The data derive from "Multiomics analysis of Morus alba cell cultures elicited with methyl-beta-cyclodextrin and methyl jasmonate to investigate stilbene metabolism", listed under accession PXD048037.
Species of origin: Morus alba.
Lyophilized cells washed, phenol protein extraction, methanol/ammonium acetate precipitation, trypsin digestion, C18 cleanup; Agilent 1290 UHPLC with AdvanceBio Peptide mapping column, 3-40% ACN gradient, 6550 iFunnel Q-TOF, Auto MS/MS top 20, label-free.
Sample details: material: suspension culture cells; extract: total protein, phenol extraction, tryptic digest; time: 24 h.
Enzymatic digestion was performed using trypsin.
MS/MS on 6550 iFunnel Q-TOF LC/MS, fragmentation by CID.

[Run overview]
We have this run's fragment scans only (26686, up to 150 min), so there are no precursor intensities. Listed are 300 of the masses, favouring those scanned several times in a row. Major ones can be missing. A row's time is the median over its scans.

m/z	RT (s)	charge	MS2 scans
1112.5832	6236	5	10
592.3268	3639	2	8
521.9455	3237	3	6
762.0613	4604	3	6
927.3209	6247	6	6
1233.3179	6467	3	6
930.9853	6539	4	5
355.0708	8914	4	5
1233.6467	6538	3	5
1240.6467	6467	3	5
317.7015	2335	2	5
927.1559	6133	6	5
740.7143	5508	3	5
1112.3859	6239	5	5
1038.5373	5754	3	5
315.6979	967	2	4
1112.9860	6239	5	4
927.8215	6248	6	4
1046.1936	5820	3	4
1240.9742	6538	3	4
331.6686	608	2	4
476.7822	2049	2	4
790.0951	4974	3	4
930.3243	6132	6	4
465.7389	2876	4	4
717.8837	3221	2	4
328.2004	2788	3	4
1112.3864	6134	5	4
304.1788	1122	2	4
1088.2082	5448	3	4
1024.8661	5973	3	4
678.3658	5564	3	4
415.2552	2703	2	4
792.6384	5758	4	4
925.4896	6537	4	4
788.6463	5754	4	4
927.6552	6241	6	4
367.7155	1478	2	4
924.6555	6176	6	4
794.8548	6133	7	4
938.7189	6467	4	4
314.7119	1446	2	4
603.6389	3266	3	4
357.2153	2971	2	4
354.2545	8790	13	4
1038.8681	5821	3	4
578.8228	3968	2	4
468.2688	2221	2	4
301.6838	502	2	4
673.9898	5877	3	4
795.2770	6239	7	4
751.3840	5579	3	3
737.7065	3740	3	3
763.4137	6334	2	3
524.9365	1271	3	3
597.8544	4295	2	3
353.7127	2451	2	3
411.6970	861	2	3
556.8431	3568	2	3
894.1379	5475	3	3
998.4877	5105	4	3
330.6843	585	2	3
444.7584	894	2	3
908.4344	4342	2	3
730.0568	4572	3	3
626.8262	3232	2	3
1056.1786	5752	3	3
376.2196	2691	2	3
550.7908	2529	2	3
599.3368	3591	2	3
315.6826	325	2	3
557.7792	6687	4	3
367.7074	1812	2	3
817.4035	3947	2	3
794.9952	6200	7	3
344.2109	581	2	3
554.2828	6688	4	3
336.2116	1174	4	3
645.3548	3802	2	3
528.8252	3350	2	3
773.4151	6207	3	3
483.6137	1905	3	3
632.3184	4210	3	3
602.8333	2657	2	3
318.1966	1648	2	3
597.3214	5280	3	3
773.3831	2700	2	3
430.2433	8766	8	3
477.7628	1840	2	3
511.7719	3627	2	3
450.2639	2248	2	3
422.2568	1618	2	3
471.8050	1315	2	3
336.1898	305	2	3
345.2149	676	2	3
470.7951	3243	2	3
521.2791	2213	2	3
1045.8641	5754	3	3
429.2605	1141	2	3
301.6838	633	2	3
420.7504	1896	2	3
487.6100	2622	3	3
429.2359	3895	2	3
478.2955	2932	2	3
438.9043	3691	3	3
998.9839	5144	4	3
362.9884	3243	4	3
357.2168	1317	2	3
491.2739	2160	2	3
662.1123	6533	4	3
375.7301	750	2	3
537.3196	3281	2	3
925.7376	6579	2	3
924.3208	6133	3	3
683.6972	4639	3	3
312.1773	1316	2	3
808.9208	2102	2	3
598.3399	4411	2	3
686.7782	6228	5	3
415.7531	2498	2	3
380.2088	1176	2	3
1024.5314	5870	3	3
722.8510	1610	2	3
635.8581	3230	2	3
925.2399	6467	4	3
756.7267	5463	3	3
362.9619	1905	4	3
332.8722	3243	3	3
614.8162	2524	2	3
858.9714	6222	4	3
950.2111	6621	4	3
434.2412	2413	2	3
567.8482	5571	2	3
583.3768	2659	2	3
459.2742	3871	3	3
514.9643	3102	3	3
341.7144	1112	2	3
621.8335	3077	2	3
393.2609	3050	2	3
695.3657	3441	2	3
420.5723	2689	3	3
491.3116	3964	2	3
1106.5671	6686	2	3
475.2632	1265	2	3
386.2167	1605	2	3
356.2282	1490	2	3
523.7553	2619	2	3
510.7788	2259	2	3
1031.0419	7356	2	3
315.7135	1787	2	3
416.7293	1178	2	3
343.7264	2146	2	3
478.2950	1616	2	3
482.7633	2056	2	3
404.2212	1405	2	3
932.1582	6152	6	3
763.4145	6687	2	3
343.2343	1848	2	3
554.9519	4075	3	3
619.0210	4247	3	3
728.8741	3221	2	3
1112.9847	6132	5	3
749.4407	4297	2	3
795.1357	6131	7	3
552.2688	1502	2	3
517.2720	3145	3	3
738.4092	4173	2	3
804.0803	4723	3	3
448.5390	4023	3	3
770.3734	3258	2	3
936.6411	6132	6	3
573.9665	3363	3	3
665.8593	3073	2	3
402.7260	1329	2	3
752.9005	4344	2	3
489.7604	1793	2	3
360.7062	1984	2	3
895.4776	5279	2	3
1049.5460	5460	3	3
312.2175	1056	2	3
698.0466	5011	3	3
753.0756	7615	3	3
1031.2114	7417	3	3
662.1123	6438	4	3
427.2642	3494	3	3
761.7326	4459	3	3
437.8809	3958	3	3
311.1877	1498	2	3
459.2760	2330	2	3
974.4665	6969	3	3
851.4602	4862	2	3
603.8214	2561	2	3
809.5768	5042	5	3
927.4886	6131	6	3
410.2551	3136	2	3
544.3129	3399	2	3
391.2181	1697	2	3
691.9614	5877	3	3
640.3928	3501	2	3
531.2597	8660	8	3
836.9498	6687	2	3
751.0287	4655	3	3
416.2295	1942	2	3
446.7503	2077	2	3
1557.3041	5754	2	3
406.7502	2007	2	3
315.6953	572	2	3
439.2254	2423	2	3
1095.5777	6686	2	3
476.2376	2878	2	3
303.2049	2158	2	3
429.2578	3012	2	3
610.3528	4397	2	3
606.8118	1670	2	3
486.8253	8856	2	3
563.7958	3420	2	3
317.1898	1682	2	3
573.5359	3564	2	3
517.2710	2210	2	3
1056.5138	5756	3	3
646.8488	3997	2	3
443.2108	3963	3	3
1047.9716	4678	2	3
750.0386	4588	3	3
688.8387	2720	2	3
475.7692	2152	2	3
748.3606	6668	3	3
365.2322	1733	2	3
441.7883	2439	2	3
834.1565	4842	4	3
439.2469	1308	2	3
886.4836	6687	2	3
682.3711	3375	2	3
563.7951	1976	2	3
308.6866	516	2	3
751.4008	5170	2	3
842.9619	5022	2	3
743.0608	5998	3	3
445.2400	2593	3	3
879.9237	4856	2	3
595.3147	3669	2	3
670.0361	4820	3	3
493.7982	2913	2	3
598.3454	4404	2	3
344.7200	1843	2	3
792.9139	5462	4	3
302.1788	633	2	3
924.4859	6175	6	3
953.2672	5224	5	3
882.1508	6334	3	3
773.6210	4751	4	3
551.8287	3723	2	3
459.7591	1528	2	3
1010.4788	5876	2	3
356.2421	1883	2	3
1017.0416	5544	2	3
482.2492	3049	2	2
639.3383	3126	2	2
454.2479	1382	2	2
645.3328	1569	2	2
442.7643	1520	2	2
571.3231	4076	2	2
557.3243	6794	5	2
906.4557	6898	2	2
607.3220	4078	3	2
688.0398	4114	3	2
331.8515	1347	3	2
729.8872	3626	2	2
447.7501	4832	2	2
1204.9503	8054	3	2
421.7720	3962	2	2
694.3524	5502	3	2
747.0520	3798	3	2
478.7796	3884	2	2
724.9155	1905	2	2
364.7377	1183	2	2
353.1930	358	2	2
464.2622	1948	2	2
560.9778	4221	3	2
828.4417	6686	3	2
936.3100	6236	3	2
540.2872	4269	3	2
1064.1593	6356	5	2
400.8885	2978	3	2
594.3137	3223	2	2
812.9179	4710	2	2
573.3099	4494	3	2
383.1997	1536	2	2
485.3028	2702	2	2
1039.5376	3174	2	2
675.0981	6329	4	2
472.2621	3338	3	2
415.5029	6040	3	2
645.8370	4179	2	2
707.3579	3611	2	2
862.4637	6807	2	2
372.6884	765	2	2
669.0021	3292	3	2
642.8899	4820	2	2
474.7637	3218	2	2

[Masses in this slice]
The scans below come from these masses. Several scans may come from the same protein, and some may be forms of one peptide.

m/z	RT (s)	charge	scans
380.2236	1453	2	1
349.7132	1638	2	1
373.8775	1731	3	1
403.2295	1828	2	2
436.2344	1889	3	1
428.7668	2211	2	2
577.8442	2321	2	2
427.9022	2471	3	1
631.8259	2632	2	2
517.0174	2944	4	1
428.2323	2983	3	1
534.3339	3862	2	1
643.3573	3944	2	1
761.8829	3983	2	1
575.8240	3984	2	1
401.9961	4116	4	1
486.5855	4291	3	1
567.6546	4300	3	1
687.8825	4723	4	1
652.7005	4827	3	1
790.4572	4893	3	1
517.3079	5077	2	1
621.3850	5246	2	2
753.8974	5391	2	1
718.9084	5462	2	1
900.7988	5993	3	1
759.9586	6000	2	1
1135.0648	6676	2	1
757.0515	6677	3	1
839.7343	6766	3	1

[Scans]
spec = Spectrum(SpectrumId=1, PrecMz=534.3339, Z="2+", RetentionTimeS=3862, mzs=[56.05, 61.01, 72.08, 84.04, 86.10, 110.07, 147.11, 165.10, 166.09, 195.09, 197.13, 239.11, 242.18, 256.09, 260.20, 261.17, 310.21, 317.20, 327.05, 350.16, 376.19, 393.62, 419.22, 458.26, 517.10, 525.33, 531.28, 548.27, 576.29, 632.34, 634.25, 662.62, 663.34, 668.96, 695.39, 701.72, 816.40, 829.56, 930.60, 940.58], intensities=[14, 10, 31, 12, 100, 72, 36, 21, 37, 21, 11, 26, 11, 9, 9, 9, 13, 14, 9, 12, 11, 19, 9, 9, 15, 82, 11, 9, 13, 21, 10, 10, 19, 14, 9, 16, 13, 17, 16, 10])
Possible peptides:
1) HTFLPVLIK: firm
Assigned peaks:
147.11  y1
260.20  y2
829.56  y7
930.60  y8
239.11  b2
695.39  b6
525.33  p-H2O(2+)
310.21  internal LPV
72.08  V immonium
86.10  L/I immonium
110.07  H immonium

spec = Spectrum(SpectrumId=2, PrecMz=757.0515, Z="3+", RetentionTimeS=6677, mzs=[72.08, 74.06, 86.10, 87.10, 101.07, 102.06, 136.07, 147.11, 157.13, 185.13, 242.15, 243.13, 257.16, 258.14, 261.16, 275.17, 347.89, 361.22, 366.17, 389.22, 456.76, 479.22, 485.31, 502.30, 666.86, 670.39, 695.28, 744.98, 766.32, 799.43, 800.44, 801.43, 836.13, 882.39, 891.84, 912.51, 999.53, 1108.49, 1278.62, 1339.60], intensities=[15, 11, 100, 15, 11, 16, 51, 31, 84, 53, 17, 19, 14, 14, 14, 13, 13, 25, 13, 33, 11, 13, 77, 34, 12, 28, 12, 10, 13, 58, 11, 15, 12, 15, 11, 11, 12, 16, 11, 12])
Possible peptides:
1) AIGFIDMMIDYSLENAPLQK: firm
Assigned peaks:
147.11  y1
74.06  y1(2+)
275.17  y2
485.31  y4
670.39  y6
799.43  y7
912.51  y8
456.76  y8(2+)
999.53  y9
185.13  b2
242.15  b3
389.22  b4
502.30  b5
257.16  y2-H2O
258.14  y2-NH3
1339.60  b12-H2O
157.13  a2
361.22  a4
261.16  internal FI
86.10  L/I immonium
101.07  Q immonium
102.06  E immonium
136.07  Y immonium
87.10  L/I immonium M+1

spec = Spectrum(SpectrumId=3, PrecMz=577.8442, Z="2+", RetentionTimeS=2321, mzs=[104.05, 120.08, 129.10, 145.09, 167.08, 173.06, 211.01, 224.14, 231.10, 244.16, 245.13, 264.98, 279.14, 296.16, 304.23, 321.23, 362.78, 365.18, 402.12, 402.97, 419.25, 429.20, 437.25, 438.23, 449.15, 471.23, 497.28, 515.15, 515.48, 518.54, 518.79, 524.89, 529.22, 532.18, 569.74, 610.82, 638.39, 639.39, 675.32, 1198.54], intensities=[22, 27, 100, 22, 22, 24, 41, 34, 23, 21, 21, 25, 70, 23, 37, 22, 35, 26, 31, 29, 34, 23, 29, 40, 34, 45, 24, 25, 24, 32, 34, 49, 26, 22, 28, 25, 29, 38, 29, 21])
Possible peptides: not identified

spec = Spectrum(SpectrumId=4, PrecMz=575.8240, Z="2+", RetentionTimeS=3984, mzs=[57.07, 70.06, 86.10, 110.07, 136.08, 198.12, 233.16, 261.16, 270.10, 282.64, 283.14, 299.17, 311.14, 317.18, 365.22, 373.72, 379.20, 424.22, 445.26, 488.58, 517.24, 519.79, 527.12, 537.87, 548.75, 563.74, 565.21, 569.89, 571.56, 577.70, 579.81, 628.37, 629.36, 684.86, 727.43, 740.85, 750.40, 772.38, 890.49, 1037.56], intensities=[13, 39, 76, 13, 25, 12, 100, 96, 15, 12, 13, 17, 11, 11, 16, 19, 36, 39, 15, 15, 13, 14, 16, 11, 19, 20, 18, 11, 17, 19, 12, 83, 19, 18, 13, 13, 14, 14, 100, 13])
Possible peptides:
1) IFYVPGDIVK: good
Assigned peaks:
628.37  y6
727.43  y7
890.49  y8
1037.56  y9
261.16  b2
424.22  b3
233.16  a2
70.06  P immonium
86.10  L/I immonium
136.08  Y immonium

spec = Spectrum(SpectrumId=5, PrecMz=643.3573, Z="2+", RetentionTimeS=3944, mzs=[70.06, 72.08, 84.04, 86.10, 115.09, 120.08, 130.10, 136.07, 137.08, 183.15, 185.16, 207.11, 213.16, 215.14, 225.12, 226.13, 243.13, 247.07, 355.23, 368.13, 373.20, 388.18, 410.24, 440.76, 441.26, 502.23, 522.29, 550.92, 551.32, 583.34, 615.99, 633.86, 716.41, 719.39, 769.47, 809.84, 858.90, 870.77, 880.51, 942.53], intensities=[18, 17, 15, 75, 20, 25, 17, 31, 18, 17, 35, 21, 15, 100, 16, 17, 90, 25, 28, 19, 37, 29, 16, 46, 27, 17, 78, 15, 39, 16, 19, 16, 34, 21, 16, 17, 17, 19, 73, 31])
Possible peptides:
1) ELYPSLPLPEK: good
Assigned peaks:
373.20  y3
583.34  y5
880.51  y8
440.76  y8(2+)
522.29  y9(2+)
243.13  b2
225.12  b2-H2O
388.18  b3-H2O
215.14  a2
70.06  P immonium
84.04  E-H2O immonium
86.10  L/I immonium
136.07  Y immonium

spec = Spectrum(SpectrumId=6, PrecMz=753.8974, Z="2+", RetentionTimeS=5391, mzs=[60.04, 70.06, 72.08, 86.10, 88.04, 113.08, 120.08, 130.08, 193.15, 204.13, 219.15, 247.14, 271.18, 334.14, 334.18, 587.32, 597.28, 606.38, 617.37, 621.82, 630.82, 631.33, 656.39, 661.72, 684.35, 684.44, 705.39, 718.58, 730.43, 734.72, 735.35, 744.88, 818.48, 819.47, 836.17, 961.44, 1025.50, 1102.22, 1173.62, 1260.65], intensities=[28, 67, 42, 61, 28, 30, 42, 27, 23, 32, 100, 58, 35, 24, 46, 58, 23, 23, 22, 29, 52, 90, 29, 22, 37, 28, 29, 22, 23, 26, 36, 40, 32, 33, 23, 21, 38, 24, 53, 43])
Possible peptides:
1) VFSPEEISAMVLGK: good
Assigned peaks:
204.13  y2
705.39  y7
818.48  y8
1173.62  y11
587.32  y11(2+)
1260.65  y12
630.82  y12(2+)
247.14  b2
334.18  b3
130.08  y1-NH3
621.82  y12-H2O(2+)
219.15  a2
744.88  p-H2O(2+)
70.06  P immonium
72.08  V immonium
86.10  L/I immonium
120.08  F immonium

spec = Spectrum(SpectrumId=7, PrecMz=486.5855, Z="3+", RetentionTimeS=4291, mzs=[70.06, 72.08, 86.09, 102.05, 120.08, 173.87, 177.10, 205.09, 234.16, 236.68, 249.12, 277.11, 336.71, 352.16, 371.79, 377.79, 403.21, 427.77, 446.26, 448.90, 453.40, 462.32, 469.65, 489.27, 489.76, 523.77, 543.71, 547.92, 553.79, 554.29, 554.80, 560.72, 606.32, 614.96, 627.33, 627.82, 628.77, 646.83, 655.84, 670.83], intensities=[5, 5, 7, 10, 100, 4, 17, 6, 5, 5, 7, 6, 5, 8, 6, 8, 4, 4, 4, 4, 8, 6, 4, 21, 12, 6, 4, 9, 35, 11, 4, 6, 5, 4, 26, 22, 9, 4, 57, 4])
Possible peptides:
1) FGFEFGTLRPMR: firm
Assigned peaks:
403.21  y3
336.71  y5(2+)
489.27  y8(2+)
553.79  y9(2+)
627.33  y10(2+)
655.84  y11(2+)
352.16  b3
646.83  y11-H2O(2+)
177.10  a2
70.06  P immonium
120.08  F immonium

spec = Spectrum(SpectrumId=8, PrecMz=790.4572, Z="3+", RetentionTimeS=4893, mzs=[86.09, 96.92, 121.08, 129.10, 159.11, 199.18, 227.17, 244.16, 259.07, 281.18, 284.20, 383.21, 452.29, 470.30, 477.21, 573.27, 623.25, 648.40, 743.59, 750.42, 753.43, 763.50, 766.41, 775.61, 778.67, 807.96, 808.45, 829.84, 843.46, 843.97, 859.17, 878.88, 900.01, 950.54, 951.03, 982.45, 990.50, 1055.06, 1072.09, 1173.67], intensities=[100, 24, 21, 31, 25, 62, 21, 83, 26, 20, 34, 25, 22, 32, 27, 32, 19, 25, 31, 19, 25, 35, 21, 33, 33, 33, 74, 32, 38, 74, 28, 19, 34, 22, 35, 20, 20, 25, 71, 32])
Possible peptides:
1) LLGSVTIAN(deam)GGVLPNIHQNLLPK: good
Assigned peaks:
244.16  y2
1173.67  y10
750.42  y14(2+)
807.96  y15(2+)
843.46  y16(2+)
900.01  y17(2+)
1072.09  y21(2+)
227.17  b2
284.20  b3
470.30  b5
950.54  b19(2+)
129.10  y1-H2O
452.29  b5-H2O
1055.06  b21-NH3(2+)
199.18  a2
86.09  L/I immonium
843.97  y16(2+) M+1
951.03  b19(2+) M+1

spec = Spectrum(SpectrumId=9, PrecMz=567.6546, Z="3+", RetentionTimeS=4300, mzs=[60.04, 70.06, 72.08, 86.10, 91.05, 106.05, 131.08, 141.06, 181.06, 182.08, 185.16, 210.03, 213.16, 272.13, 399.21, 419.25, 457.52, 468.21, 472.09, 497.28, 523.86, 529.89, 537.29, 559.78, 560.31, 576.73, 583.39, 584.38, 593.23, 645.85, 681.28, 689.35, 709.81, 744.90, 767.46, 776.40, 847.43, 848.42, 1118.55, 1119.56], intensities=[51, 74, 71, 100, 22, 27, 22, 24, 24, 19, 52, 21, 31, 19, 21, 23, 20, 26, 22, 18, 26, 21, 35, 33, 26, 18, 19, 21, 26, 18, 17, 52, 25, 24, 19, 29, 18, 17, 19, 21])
Possible peptides:
1) VLVTGLPSSASWQDLK: good
Assigned peaks:
689.35  y5
776.40  y6
847.43  y7
1118.55  y10
559.78  y10(2+)
744.90  y14(2+)
213.16  b2
767.46  b8
185.16  a2
60.04  S immonium
70.06  P immonium
72.08  V immonium
86.10  L/I immonium

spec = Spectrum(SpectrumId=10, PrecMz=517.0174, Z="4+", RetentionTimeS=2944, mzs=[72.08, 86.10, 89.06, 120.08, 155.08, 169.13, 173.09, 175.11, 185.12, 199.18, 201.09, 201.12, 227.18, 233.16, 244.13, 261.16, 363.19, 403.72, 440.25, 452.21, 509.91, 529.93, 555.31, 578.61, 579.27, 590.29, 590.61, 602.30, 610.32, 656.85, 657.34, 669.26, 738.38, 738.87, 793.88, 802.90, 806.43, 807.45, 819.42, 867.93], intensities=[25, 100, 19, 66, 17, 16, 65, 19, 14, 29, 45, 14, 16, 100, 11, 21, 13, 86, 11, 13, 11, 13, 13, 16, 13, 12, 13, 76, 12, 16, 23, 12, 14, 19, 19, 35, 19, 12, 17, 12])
Possible peptides:
1) FIAEEYADKGTQLVHSEK: good
Assigned peaks:
363.19  y3
656.85  y12(2+)
738.38  y13(2+)
802.90  y14(2+)
578.61  y15(3+)
602.30  y16(3+)
261.16  b2
173.09  y3-H2O(2+)
233.16  a2
201.09  internal AE
72.08  V immonium
86.10  L/I immonium
120.08  F immonium
657.34  y12(2+) M+1

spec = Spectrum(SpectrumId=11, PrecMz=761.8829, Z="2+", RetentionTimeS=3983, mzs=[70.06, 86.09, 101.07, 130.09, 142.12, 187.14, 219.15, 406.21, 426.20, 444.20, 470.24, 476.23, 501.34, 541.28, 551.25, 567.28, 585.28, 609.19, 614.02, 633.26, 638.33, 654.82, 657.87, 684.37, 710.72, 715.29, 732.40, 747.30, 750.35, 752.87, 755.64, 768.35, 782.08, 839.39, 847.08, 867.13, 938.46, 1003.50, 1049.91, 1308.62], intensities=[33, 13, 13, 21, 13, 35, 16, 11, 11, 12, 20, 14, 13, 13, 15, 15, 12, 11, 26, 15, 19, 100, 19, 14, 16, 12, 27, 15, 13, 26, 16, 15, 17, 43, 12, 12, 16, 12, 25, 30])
Possible peptides:
1) ITPSWVAFTDTER: good
Assigned peaks:
768.35  y6
839.39  y7
938.46  y8
1308.62  y11
654.82  y11(2+)
684.37  b6
750.35  y6-H2O
187.14  a2
752.87  p-H2O(2+)
541.28  internal PSWVA
70.06  P immonium
86.09  L/I immonium

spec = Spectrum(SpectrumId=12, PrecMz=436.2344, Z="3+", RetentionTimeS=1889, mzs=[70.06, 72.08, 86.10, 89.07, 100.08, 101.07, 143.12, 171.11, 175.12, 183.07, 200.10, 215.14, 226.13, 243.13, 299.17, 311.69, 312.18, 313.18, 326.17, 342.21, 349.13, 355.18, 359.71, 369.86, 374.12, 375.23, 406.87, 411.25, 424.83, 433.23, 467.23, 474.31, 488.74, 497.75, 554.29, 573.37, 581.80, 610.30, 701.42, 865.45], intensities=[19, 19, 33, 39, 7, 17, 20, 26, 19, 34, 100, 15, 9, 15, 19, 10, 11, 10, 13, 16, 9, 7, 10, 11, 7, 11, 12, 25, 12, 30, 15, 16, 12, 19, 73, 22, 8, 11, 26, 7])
Possible peptides:
1) AQLEEDPIVHR: good
Assigned peaks:
175.12  y1
312.18  y2
411.25  y3
865.45  y7
433.23  y7(2+)
497.75  y8(2+)
554.29  y9(2+)
369.86  y9(3+)
200.10  b2
359.71  y6-H2O(2+)
488.74  y8-H2O(2+)
183.07  b2-NH3
374.12  internal EED
70.06  P immonium
72.08  V immonium
86.10  L/I immonium
101.07  Q immonium

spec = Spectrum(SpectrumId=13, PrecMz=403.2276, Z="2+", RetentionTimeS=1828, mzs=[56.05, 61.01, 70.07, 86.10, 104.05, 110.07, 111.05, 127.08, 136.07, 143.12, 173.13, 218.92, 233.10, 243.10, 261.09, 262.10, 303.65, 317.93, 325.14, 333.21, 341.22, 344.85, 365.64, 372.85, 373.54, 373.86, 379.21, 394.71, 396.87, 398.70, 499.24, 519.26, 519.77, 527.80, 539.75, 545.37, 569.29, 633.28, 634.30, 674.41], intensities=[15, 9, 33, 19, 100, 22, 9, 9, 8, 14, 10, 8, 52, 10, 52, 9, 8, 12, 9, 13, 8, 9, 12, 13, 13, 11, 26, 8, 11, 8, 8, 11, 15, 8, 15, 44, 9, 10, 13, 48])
Possible peptides:
1) MEIVVSK: good
Assigned peaks:
333.21  y3
545.37  y5
674.41  y6
261.09  b2
233.10  a2
86.10  L/I immonium
104.05  M immonium

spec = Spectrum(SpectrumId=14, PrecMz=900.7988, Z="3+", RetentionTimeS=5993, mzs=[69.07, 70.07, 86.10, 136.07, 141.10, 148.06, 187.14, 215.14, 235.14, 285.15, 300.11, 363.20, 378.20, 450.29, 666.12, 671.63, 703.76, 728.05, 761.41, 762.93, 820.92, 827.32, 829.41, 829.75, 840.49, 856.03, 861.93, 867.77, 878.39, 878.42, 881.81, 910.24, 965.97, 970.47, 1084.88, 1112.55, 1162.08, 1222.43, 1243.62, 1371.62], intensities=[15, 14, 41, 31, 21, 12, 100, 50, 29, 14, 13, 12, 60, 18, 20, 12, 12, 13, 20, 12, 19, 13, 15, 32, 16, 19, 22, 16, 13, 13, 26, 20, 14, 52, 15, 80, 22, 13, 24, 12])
Possible peptides:
1) TIYVGNLPSDIREWEIEDLFYK: good
Assigned peaks:
1371.62  y10
820.92  y12(2+)
878.42  y13(2+)
970.47  y15(2+)
1112.55  y18(2+)
1162.08  y19(2+)
1243.62  y20(2+)
215.14  b2
378.20  b3
761.41  b7
187.14  a2
70.07  P immonium
86.10  L/I immonium

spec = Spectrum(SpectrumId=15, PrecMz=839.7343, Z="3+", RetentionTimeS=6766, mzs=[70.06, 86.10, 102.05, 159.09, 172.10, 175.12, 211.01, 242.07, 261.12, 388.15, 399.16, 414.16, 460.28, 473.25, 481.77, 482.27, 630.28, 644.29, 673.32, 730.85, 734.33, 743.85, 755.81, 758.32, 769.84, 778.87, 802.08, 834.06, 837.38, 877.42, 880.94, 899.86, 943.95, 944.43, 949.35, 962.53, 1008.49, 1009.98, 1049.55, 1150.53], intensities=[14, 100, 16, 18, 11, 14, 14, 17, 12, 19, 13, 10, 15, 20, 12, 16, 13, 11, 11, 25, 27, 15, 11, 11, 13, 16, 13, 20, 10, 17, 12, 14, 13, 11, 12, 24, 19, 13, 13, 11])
Possible peptides: unidentified

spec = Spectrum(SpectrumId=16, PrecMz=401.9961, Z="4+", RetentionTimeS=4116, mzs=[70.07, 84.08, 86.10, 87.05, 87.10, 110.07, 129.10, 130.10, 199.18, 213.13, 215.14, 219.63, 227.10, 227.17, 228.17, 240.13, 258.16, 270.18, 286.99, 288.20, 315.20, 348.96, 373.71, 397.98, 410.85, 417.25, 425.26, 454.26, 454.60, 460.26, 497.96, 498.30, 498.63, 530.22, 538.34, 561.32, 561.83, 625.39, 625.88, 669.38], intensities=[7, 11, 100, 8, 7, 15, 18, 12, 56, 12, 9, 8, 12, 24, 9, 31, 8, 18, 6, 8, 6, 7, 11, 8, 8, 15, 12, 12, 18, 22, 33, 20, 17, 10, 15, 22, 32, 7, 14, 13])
Possible peptides:
1) LIEKPELLMLHLR: firm
Assigned peaks:
288.20  y2
425.26  y3
538.34  y4
669.38  y5
561.32  y9(2+)
417.25  y10(3+)
460.26  y11(3+)
497.96  y12(3+)
227.17  b2
199.18  a2
227.10  internal PE
70.07  P immonium
84.08  K-NH3 immonium
86.10  L/I immonium
110.07  H immonium

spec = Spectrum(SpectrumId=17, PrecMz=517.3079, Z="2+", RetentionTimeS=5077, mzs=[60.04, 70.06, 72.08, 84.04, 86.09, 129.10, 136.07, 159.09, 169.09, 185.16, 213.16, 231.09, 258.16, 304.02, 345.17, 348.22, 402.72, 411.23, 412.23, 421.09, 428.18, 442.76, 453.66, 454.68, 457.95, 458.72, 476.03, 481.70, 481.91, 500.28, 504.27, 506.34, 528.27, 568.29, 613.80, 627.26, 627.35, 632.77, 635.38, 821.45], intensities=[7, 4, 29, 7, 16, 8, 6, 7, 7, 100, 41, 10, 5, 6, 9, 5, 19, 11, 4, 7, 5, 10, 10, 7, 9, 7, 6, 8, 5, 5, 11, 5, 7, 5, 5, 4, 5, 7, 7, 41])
Possible peptides: unknown

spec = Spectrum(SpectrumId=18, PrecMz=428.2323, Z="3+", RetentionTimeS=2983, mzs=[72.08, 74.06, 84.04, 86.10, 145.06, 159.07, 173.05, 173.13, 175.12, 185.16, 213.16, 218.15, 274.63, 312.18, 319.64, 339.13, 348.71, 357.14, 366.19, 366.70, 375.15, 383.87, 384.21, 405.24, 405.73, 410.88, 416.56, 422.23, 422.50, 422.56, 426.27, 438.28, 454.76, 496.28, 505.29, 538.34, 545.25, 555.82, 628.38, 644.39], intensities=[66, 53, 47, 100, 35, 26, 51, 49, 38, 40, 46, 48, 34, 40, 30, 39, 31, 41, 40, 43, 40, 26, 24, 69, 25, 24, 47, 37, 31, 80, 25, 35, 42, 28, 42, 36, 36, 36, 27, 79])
Possible peptides:
1) N(deam)GTTVAAELIHR: firm
Assigned peaks:
175.12  y1
312.18  y2
538.34  y4
405.24  y7(2+)
454.76  y8(2+)
505.29  y9(2+)
555.82  y10(2+)
173.05  b2
375.15  b4
545.25  b6
496.28  y9-H2O(2+)
357.14  b4-H2O
145.06  a2
72.08  V immonium
74.06  T immonium
84.04  E-H2O immonium
86.10  L/I immonium

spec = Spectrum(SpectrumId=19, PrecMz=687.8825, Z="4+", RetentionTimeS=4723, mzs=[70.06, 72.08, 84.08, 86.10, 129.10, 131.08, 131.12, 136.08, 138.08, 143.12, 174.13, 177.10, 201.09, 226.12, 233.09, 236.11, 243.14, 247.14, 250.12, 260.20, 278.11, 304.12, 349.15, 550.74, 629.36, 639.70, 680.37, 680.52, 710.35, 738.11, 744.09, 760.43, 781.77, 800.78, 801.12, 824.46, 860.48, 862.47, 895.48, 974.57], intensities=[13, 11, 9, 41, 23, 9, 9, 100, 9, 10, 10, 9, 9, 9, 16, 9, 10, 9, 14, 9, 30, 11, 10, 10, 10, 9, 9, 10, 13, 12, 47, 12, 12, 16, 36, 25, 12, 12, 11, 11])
Possible peptides:
1) YNAGISLNKPDFSAALLLTDKGQALK: good
Assigned peaks:
260.20  y2
860.48  y8
744.09  y21(3+)
781.77  y22(3+)
800.78  y23(3+)
824.46  y24(3+)
862.47  y25(3+)
278.11  b2
349.15  b3
129.10  y1-H2O
250.12  a2
243.14  internal NK
70.06  P immonium
84.08  K-NH3 immonium
86.10  L/I immonium
136.08  Y immonium
801.12  y23(3+) M+1

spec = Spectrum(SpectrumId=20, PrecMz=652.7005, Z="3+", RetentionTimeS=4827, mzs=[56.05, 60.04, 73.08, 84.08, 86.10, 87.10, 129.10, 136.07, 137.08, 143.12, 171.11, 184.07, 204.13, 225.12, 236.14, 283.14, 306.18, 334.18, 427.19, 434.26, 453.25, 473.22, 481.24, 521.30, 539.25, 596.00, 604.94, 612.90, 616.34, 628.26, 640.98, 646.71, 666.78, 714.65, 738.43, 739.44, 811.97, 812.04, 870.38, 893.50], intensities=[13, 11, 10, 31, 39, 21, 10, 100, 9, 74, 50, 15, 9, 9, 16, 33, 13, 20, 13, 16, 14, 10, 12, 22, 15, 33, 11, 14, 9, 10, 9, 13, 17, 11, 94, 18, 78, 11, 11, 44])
Possible peptides:
1) GLYFGLYDSVKPVVLTGK: tentative
Assigned peaks:
204.13  y2
738.43  y14(2+)
811.97  y15(2+)
893.50  y16(2+)
596.00  y16(3+)
171.11  b2
334.18  b3
481.24  b4
143.12  a2
306.18  a3
453.25  a4
646.71  p-H2O(3+)
84.08  K-NH3 immonium
86.10  L/I immonium
136.07  Y immonium

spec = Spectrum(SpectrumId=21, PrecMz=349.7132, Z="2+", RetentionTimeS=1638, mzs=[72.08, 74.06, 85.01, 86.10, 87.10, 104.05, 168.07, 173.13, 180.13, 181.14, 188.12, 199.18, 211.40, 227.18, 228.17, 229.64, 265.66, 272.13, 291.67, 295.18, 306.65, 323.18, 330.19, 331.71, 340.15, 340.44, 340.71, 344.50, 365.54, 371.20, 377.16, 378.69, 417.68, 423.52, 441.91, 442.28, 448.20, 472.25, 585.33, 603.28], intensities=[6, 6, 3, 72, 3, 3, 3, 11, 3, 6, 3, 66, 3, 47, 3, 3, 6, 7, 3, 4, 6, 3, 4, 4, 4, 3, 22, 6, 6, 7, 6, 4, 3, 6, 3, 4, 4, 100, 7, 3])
Possible peptides: no peptide assigned

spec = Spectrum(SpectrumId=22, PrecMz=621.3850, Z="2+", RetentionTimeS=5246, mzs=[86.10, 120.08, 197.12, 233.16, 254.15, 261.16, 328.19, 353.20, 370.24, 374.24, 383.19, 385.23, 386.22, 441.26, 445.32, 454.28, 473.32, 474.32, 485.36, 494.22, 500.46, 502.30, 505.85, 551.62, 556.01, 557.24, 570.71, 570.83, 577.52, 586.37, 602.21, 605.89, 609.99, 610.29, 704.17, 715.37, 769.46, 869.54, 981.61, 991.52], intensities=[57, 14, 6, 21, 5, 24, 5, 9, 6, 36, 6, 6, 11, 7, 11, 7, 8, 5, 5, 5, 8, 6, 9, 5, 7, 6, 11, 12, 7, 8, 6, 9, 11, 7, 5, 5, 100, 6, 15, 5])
Possible peptides:
1) IFLVPVADVIR: good
Assigned peaks:
502.30  y4
769.46  y7
385.23  y7(2+)
981.61  y9
261.16  b2
374.24  b3
473.32  b4
370.24  y3-NH3
328.19  y6-NH3(2+)
233.16  a2
445.32  a4
383.19  internal PVAD
86.10  L/I immonium

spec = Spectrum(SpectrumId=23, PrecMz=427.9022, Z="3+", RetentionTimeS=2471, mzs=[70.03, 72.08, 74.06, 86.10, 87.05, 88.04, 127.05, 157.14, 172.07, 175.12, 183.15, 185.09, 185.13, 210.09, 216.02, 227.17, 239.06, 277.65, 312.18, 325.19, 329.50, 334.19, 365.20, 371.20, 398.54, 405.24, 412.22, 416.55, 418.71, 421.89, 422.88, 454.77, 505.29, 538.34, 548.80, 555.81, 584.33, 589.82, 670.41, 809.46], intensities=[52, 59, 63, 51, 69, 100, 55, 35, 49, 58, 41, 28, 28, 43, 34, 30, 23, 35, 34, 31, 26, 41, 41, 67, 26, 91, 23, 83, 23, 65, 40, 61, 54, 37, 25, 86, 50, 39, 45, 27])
Relative to scan 18, this peptide measures about 0.99 Da lighter. The peaks in common include scan 18's y1, y2, y4, y7(2+), y8(2+), y9(2+) and y10(2+).
Possible peptides:
1) NGTTVAAELIHR: firm
Assigned peaks:
175.12  y1
312.18  y2
538.34  y4
334.19  y5(2+)
809.46  y7
405.24  y7(2+)
454.77  y8(2+)
505.29  y9(2+)
555.81  y10(2+)
584.33  y11(2+)
172.07  b2
325.19  y5-H2O(2+)
87.05  a1
421.89  p-H2O(3+)
227.17  internal LI
72.08  V immonium
74.06  T immonium
86.10  L/I immonium

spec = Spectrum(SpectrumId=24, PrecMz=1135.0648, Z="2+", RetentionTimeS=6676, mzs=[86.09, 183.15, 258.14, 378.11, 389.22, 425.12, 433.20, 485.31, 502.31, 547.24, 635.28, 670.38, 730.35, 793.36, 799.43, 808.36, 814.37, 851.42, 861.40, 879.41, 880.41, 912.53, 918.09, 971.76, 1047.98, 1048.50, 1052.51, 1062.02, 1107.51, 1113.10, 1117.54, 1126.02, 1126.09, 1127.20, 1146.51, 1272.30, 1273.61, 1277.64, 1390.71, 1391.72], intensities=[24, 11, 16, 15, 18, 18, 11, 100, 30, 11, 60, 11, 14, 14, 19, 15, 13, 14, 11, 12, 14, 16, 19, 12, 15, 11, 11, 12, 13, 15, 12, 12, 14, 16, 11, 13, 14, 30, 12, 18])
The same neutral mass as scan 2, in a different charge state and at about the same time. Recurring here: that scan's b4, b5, y4, y6, y7 and y8.
Possible peptides:
1) AIGFIDMMIDYSLENAPLQK: good
Assigned peaks:
485.31  y4
670.38  y6
799.43  y7
912.53  y8
1277.64  y11
1390.71  y12
389.22  b4
502.31  b5
879.41  b8
1107.51  b10
258.14  y2-NH3
730.35  b7-H2O
861.40  b8-H2O
851.42  a8
378.11  internal DMM
86.09  L/I immonium
1391.72  y12 M+1

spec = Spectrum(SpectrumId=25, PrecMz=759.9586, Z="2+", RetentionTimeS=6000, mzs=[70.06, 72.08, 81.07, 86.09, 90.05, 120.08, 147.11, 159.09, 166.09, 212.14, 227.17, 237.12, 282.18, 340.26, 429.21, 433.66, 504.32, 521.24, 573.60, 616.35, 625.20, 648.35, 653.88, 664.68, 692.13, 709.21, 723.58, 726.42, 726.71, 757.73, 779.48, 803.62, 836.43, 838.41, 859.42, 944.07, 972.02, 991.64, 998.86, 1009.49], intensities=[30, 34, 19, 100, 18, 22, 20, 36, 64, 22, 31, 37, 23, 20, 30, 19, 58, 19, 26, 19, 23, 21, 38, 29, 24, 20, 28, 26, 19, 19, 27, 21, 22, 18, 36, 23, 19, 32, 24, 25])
Possible peptides:
1) LVWELVFKPLFK: good
Assigned peaks:
147.11  y1
504.32  y4
779.48  y6
991.64  y8
653.88  y10(2+)
70.06  P immonium
72.08  V immonium
86.09  L/I immonium
120.08  F immonium
159.09  W immonium

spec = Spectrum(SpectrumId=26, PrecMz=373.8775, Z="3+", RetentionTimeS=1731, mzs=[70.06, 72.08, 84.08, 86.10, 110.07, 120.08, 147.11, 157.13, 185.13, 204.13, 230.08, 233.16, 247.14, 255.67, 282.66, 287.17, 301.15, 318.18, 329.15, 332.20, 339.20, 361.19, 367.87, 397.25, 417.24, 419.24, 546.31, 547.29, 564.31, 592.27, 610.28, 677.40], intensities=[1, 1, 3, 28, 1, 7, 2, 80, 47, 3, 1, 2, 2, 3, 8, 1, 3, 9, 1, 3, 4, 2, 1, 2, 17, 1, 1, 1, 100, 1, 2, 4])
Possible peptides:
1) (pyro)-QSKPADLLHK: good
Assigned peaks:
147.11  y1
397.25  y3
255.67  y4(2+)
610.28  b6
592.27  b6-H2O
367.87  p-H2O(3+)
70.06  P immonium
84.08  K-NH3 immonium
86.10  L/I immonium
110.07  H immonium

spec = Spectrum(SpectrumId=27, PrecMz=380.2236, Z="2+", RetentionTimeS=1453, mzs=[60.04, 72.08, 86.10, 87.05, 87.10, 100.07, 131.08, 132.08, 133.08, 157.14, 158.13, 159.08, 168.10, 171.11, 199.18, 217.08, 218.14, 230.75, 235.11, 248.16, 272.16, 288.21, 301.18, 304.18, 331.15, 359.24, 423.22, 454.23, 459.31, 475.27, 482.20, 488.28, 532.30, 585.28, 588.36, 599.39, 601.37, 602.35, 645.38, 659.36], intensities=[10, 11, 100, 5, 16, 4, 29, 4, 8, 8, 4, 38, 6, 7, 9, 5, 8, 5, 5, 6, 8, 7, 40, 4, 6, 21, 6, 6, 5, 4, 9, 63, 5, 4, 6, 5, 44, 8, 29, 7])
Possible peptides:
1) SAIEAIR: good
Assigned peaks:
288.21  y2
359.24  y3
488.28  y4
601.37  y5
301.18  y5(2+)
159.08  b2
272.16  b3
454.23  b5-H2O
60.04  a1
86.10  L/I immonium
87.10  L/I immonium M+1

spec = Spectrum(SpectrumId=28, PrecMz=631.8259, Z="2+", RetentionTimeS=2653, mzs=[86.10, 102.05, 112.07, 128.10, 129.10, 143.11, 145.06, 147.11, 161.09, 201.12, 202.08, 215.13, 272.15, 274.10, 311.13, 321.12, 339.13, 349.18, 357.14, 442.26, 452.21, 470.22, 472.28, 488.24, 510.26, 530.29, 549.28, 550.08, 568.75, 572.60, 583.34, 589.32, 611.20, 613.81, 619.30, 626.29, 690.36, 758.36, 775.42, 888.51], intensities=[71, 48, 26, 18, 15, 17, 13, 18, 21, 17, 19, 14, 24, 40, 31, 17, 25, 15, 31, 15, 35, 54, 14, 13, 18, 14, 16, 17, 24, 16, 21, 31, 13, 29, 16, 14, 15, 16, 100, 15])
Possible peptides: no confident match

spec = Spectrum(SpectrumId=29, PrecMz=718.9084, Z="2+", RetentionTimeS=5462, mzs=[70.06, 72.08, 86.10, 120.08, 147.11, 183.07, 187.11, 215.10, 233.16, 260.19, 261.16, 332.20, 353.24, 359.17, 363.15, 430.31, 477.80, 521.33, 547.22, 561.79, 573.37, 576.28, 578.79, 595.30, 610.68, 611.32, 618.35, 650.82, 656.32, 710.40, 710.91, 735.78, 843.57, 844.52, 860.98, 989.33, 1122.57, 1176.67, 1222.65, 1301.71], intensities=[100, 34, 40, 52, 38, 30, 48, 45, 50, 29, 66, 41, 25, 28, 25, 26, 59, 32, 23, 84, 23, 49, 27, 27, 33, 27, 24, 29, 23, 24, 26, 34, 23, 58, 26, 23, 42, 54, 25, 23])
Possible peptides:
1) FLANFLTEAGIIK: good
Assigned peaks:
260.19  y2
430.31  y4
844.52  y8
1176.67  y11
261.16  b2
332.20  b3
576.28  b5-NH3
233.16  a2
710.40  p-NH3(2+)
86.10  L/I immonium
120.08  F immonium

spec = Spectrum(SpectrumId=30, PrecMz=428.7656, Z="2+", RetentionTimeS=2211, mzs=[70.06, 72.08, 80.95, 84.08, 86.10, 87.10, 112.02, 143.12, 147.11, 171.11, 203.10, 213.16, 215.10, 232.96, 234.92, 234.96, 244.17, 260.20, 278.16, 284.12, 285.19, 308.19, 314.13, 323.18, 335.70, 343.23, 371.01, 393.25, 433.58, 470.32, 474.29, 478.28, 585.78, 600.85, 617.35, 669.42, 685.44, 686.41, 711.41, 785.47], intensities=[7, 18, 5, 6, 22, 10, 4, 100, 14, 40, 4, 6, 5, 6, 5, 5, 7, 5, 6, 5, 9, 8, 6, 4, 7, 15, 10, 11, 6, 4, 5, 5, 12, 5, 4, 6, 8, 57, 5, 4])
Possible peptides: unassigned

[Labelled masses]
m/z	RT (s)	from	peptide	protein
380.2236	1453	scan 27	SAIEAIR	Chaperone protein (W9R4N2)
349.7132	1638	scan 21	unassigned	-
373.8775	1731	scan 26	(pyro)-QSKPADLLHK	60S ribosomal protein L28-1 (W9QUV3)
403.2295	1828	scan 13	MEIVVSK	Nitrogen regulatory protein P-II-like protein (W9R4B9)
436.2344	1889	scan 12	AQLEEDPIVHR	26S proteasome non-ATPase regulatory subunit 11 (W9SB87)
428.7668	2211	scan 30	unassigned	-
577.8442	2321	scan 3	unassigned	-
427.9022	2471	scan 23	NGTTVAAELIHR	Mitochondrial outer membrane protein porin 4 (W9T279)
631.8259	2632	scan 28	unassigned	-
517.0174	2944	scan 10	FIAEEYADKGTQLVHSEK	glutathione transferase (W9QLQ7)
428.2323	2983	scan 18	N(deam)GTTVAAELIHR	Mitochondrial outer membrane protein porin 4 (W9T279)
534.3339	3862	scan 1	HTFLPVLIK	Dihydrolipoamide acetyltransferase component of pyruvate dehydrogenase complex (W9S1D3)
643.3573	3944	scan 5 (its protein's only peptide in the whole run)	ELYPSLPLPEK	NAD-dependent epimerase/dehydratase domain-containing protein (W9RTJ3) (rests on one peptide)
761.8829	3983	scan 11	ITPSWVAFTDTER	Luminal-binding protein 5 (W9S6W7)
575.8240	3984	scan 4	IFYVPGDIVK	Dihydrolipoamide acetyltransferase component of pyruvate dehydrogenase complex (W9S1D3)
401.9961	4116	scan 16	LIEKPELLMLHLR	Dihydrolipoamide acetyltransferase component of pyruvate dehydrogenase complex (W9S1D3)
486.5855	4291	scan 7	FGFEFGTLRPMR	Glutamate--cysteine ligase, chloroplastic (W9QH55)
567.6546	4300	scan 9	VLVTGLPSSASWQDLK	Pre-mRNA-splicing factor SF2 (W9S4L6)
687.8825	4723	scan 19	YNAGISLNKPDFSAALLLTDKGQALK	Mitochondrial outer membrane protein porin 4 (W9T279)
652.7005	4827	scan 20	GLYFGLYDSVKPVVLTGK (uncertain)	ADP/ATP translocase (W9RQZ1), if the peptide is right
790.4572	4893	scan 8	LLGSVTIAN(deam)GGVLPNIHQNLLPK	Histone H2A (W9SLS4)
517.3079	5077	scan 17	unassigned	-
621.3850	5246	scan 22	IFLVPVADVIR	Nitrogen regulatory protein P-II-like protein (W9R4B9)
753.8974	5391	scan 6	VFSPEEISAMVLGK	Luminal-binding protein 5 (W9S6W7)
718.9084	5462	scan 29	FLANFLTEAGIIK	Small ribosomal subunit protein bS18c (W9RTR0)
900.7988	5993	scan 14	TIYVGNLPSDIREWEIEDLFYK	a variant or close relative of Pre-mRNA-splicing factor SF2 (W9S4L6)
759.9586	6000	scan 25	LVWELVFKPLFK	glutathione transferase (W9QLQ7)
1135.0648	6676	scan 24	AIGFIDMMIDYSLENAPLQK	Enoyl-[acyl-carrier-protein] reductase [NADH], chloroplastic (W9QYC5)
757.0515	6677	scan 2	AIGFIDMMIDYSLENAPLQK	Enoyl-[acyl-carrier-protein] reductase [NADH], chloroplastic (W9QYC5)
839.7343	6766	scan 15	unassigned	-

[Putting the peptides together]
- Scans 1, 4 and 16: 3 peptides of Dihydrolipoamide acetyltransferase component of pyruvate dehydrogenase complex (L484_007206, W9S1D3, Morus notabilis). These scans cover residues 154-163, 336-344 and 481-493 of its 493 residues.
- Scans 6 and 11: 2 peptides of Luminal-binding protein 5 (L484_002884, W9S6W7, Morus notabilis). These scans cover residues 69-81 and 145-158 of its 657 residues.
- Scans 9 and 14: 2 peptides of Pre-mRNA-splicing factor SF2 (L484_006187, W9S4L6, Morus notabilis) or of its close relatives.
- Scans 10 and 25: 2 peptides of glutathione transferase (L484_009076, W9QLQ7, Morus notabilis). These scans cover residues 118-135 and 159-170 of its 257 residues.
- Scans 13 and 22: 2 peptides of Nitrogen regulatory protein P-II-like protein (L484_018783, W9R4B9, Morus notabilis). These scans cover residues 140-146 and 170-180 of its 204 residues.
- Scans 18, 19 and 23: 2 peptides of Mitochondrial outer membrane protein porin 4 (L484_001184, W9T279, Morus notabilis). These scans cover residues 230-255 and 266-277 of its 348 residues.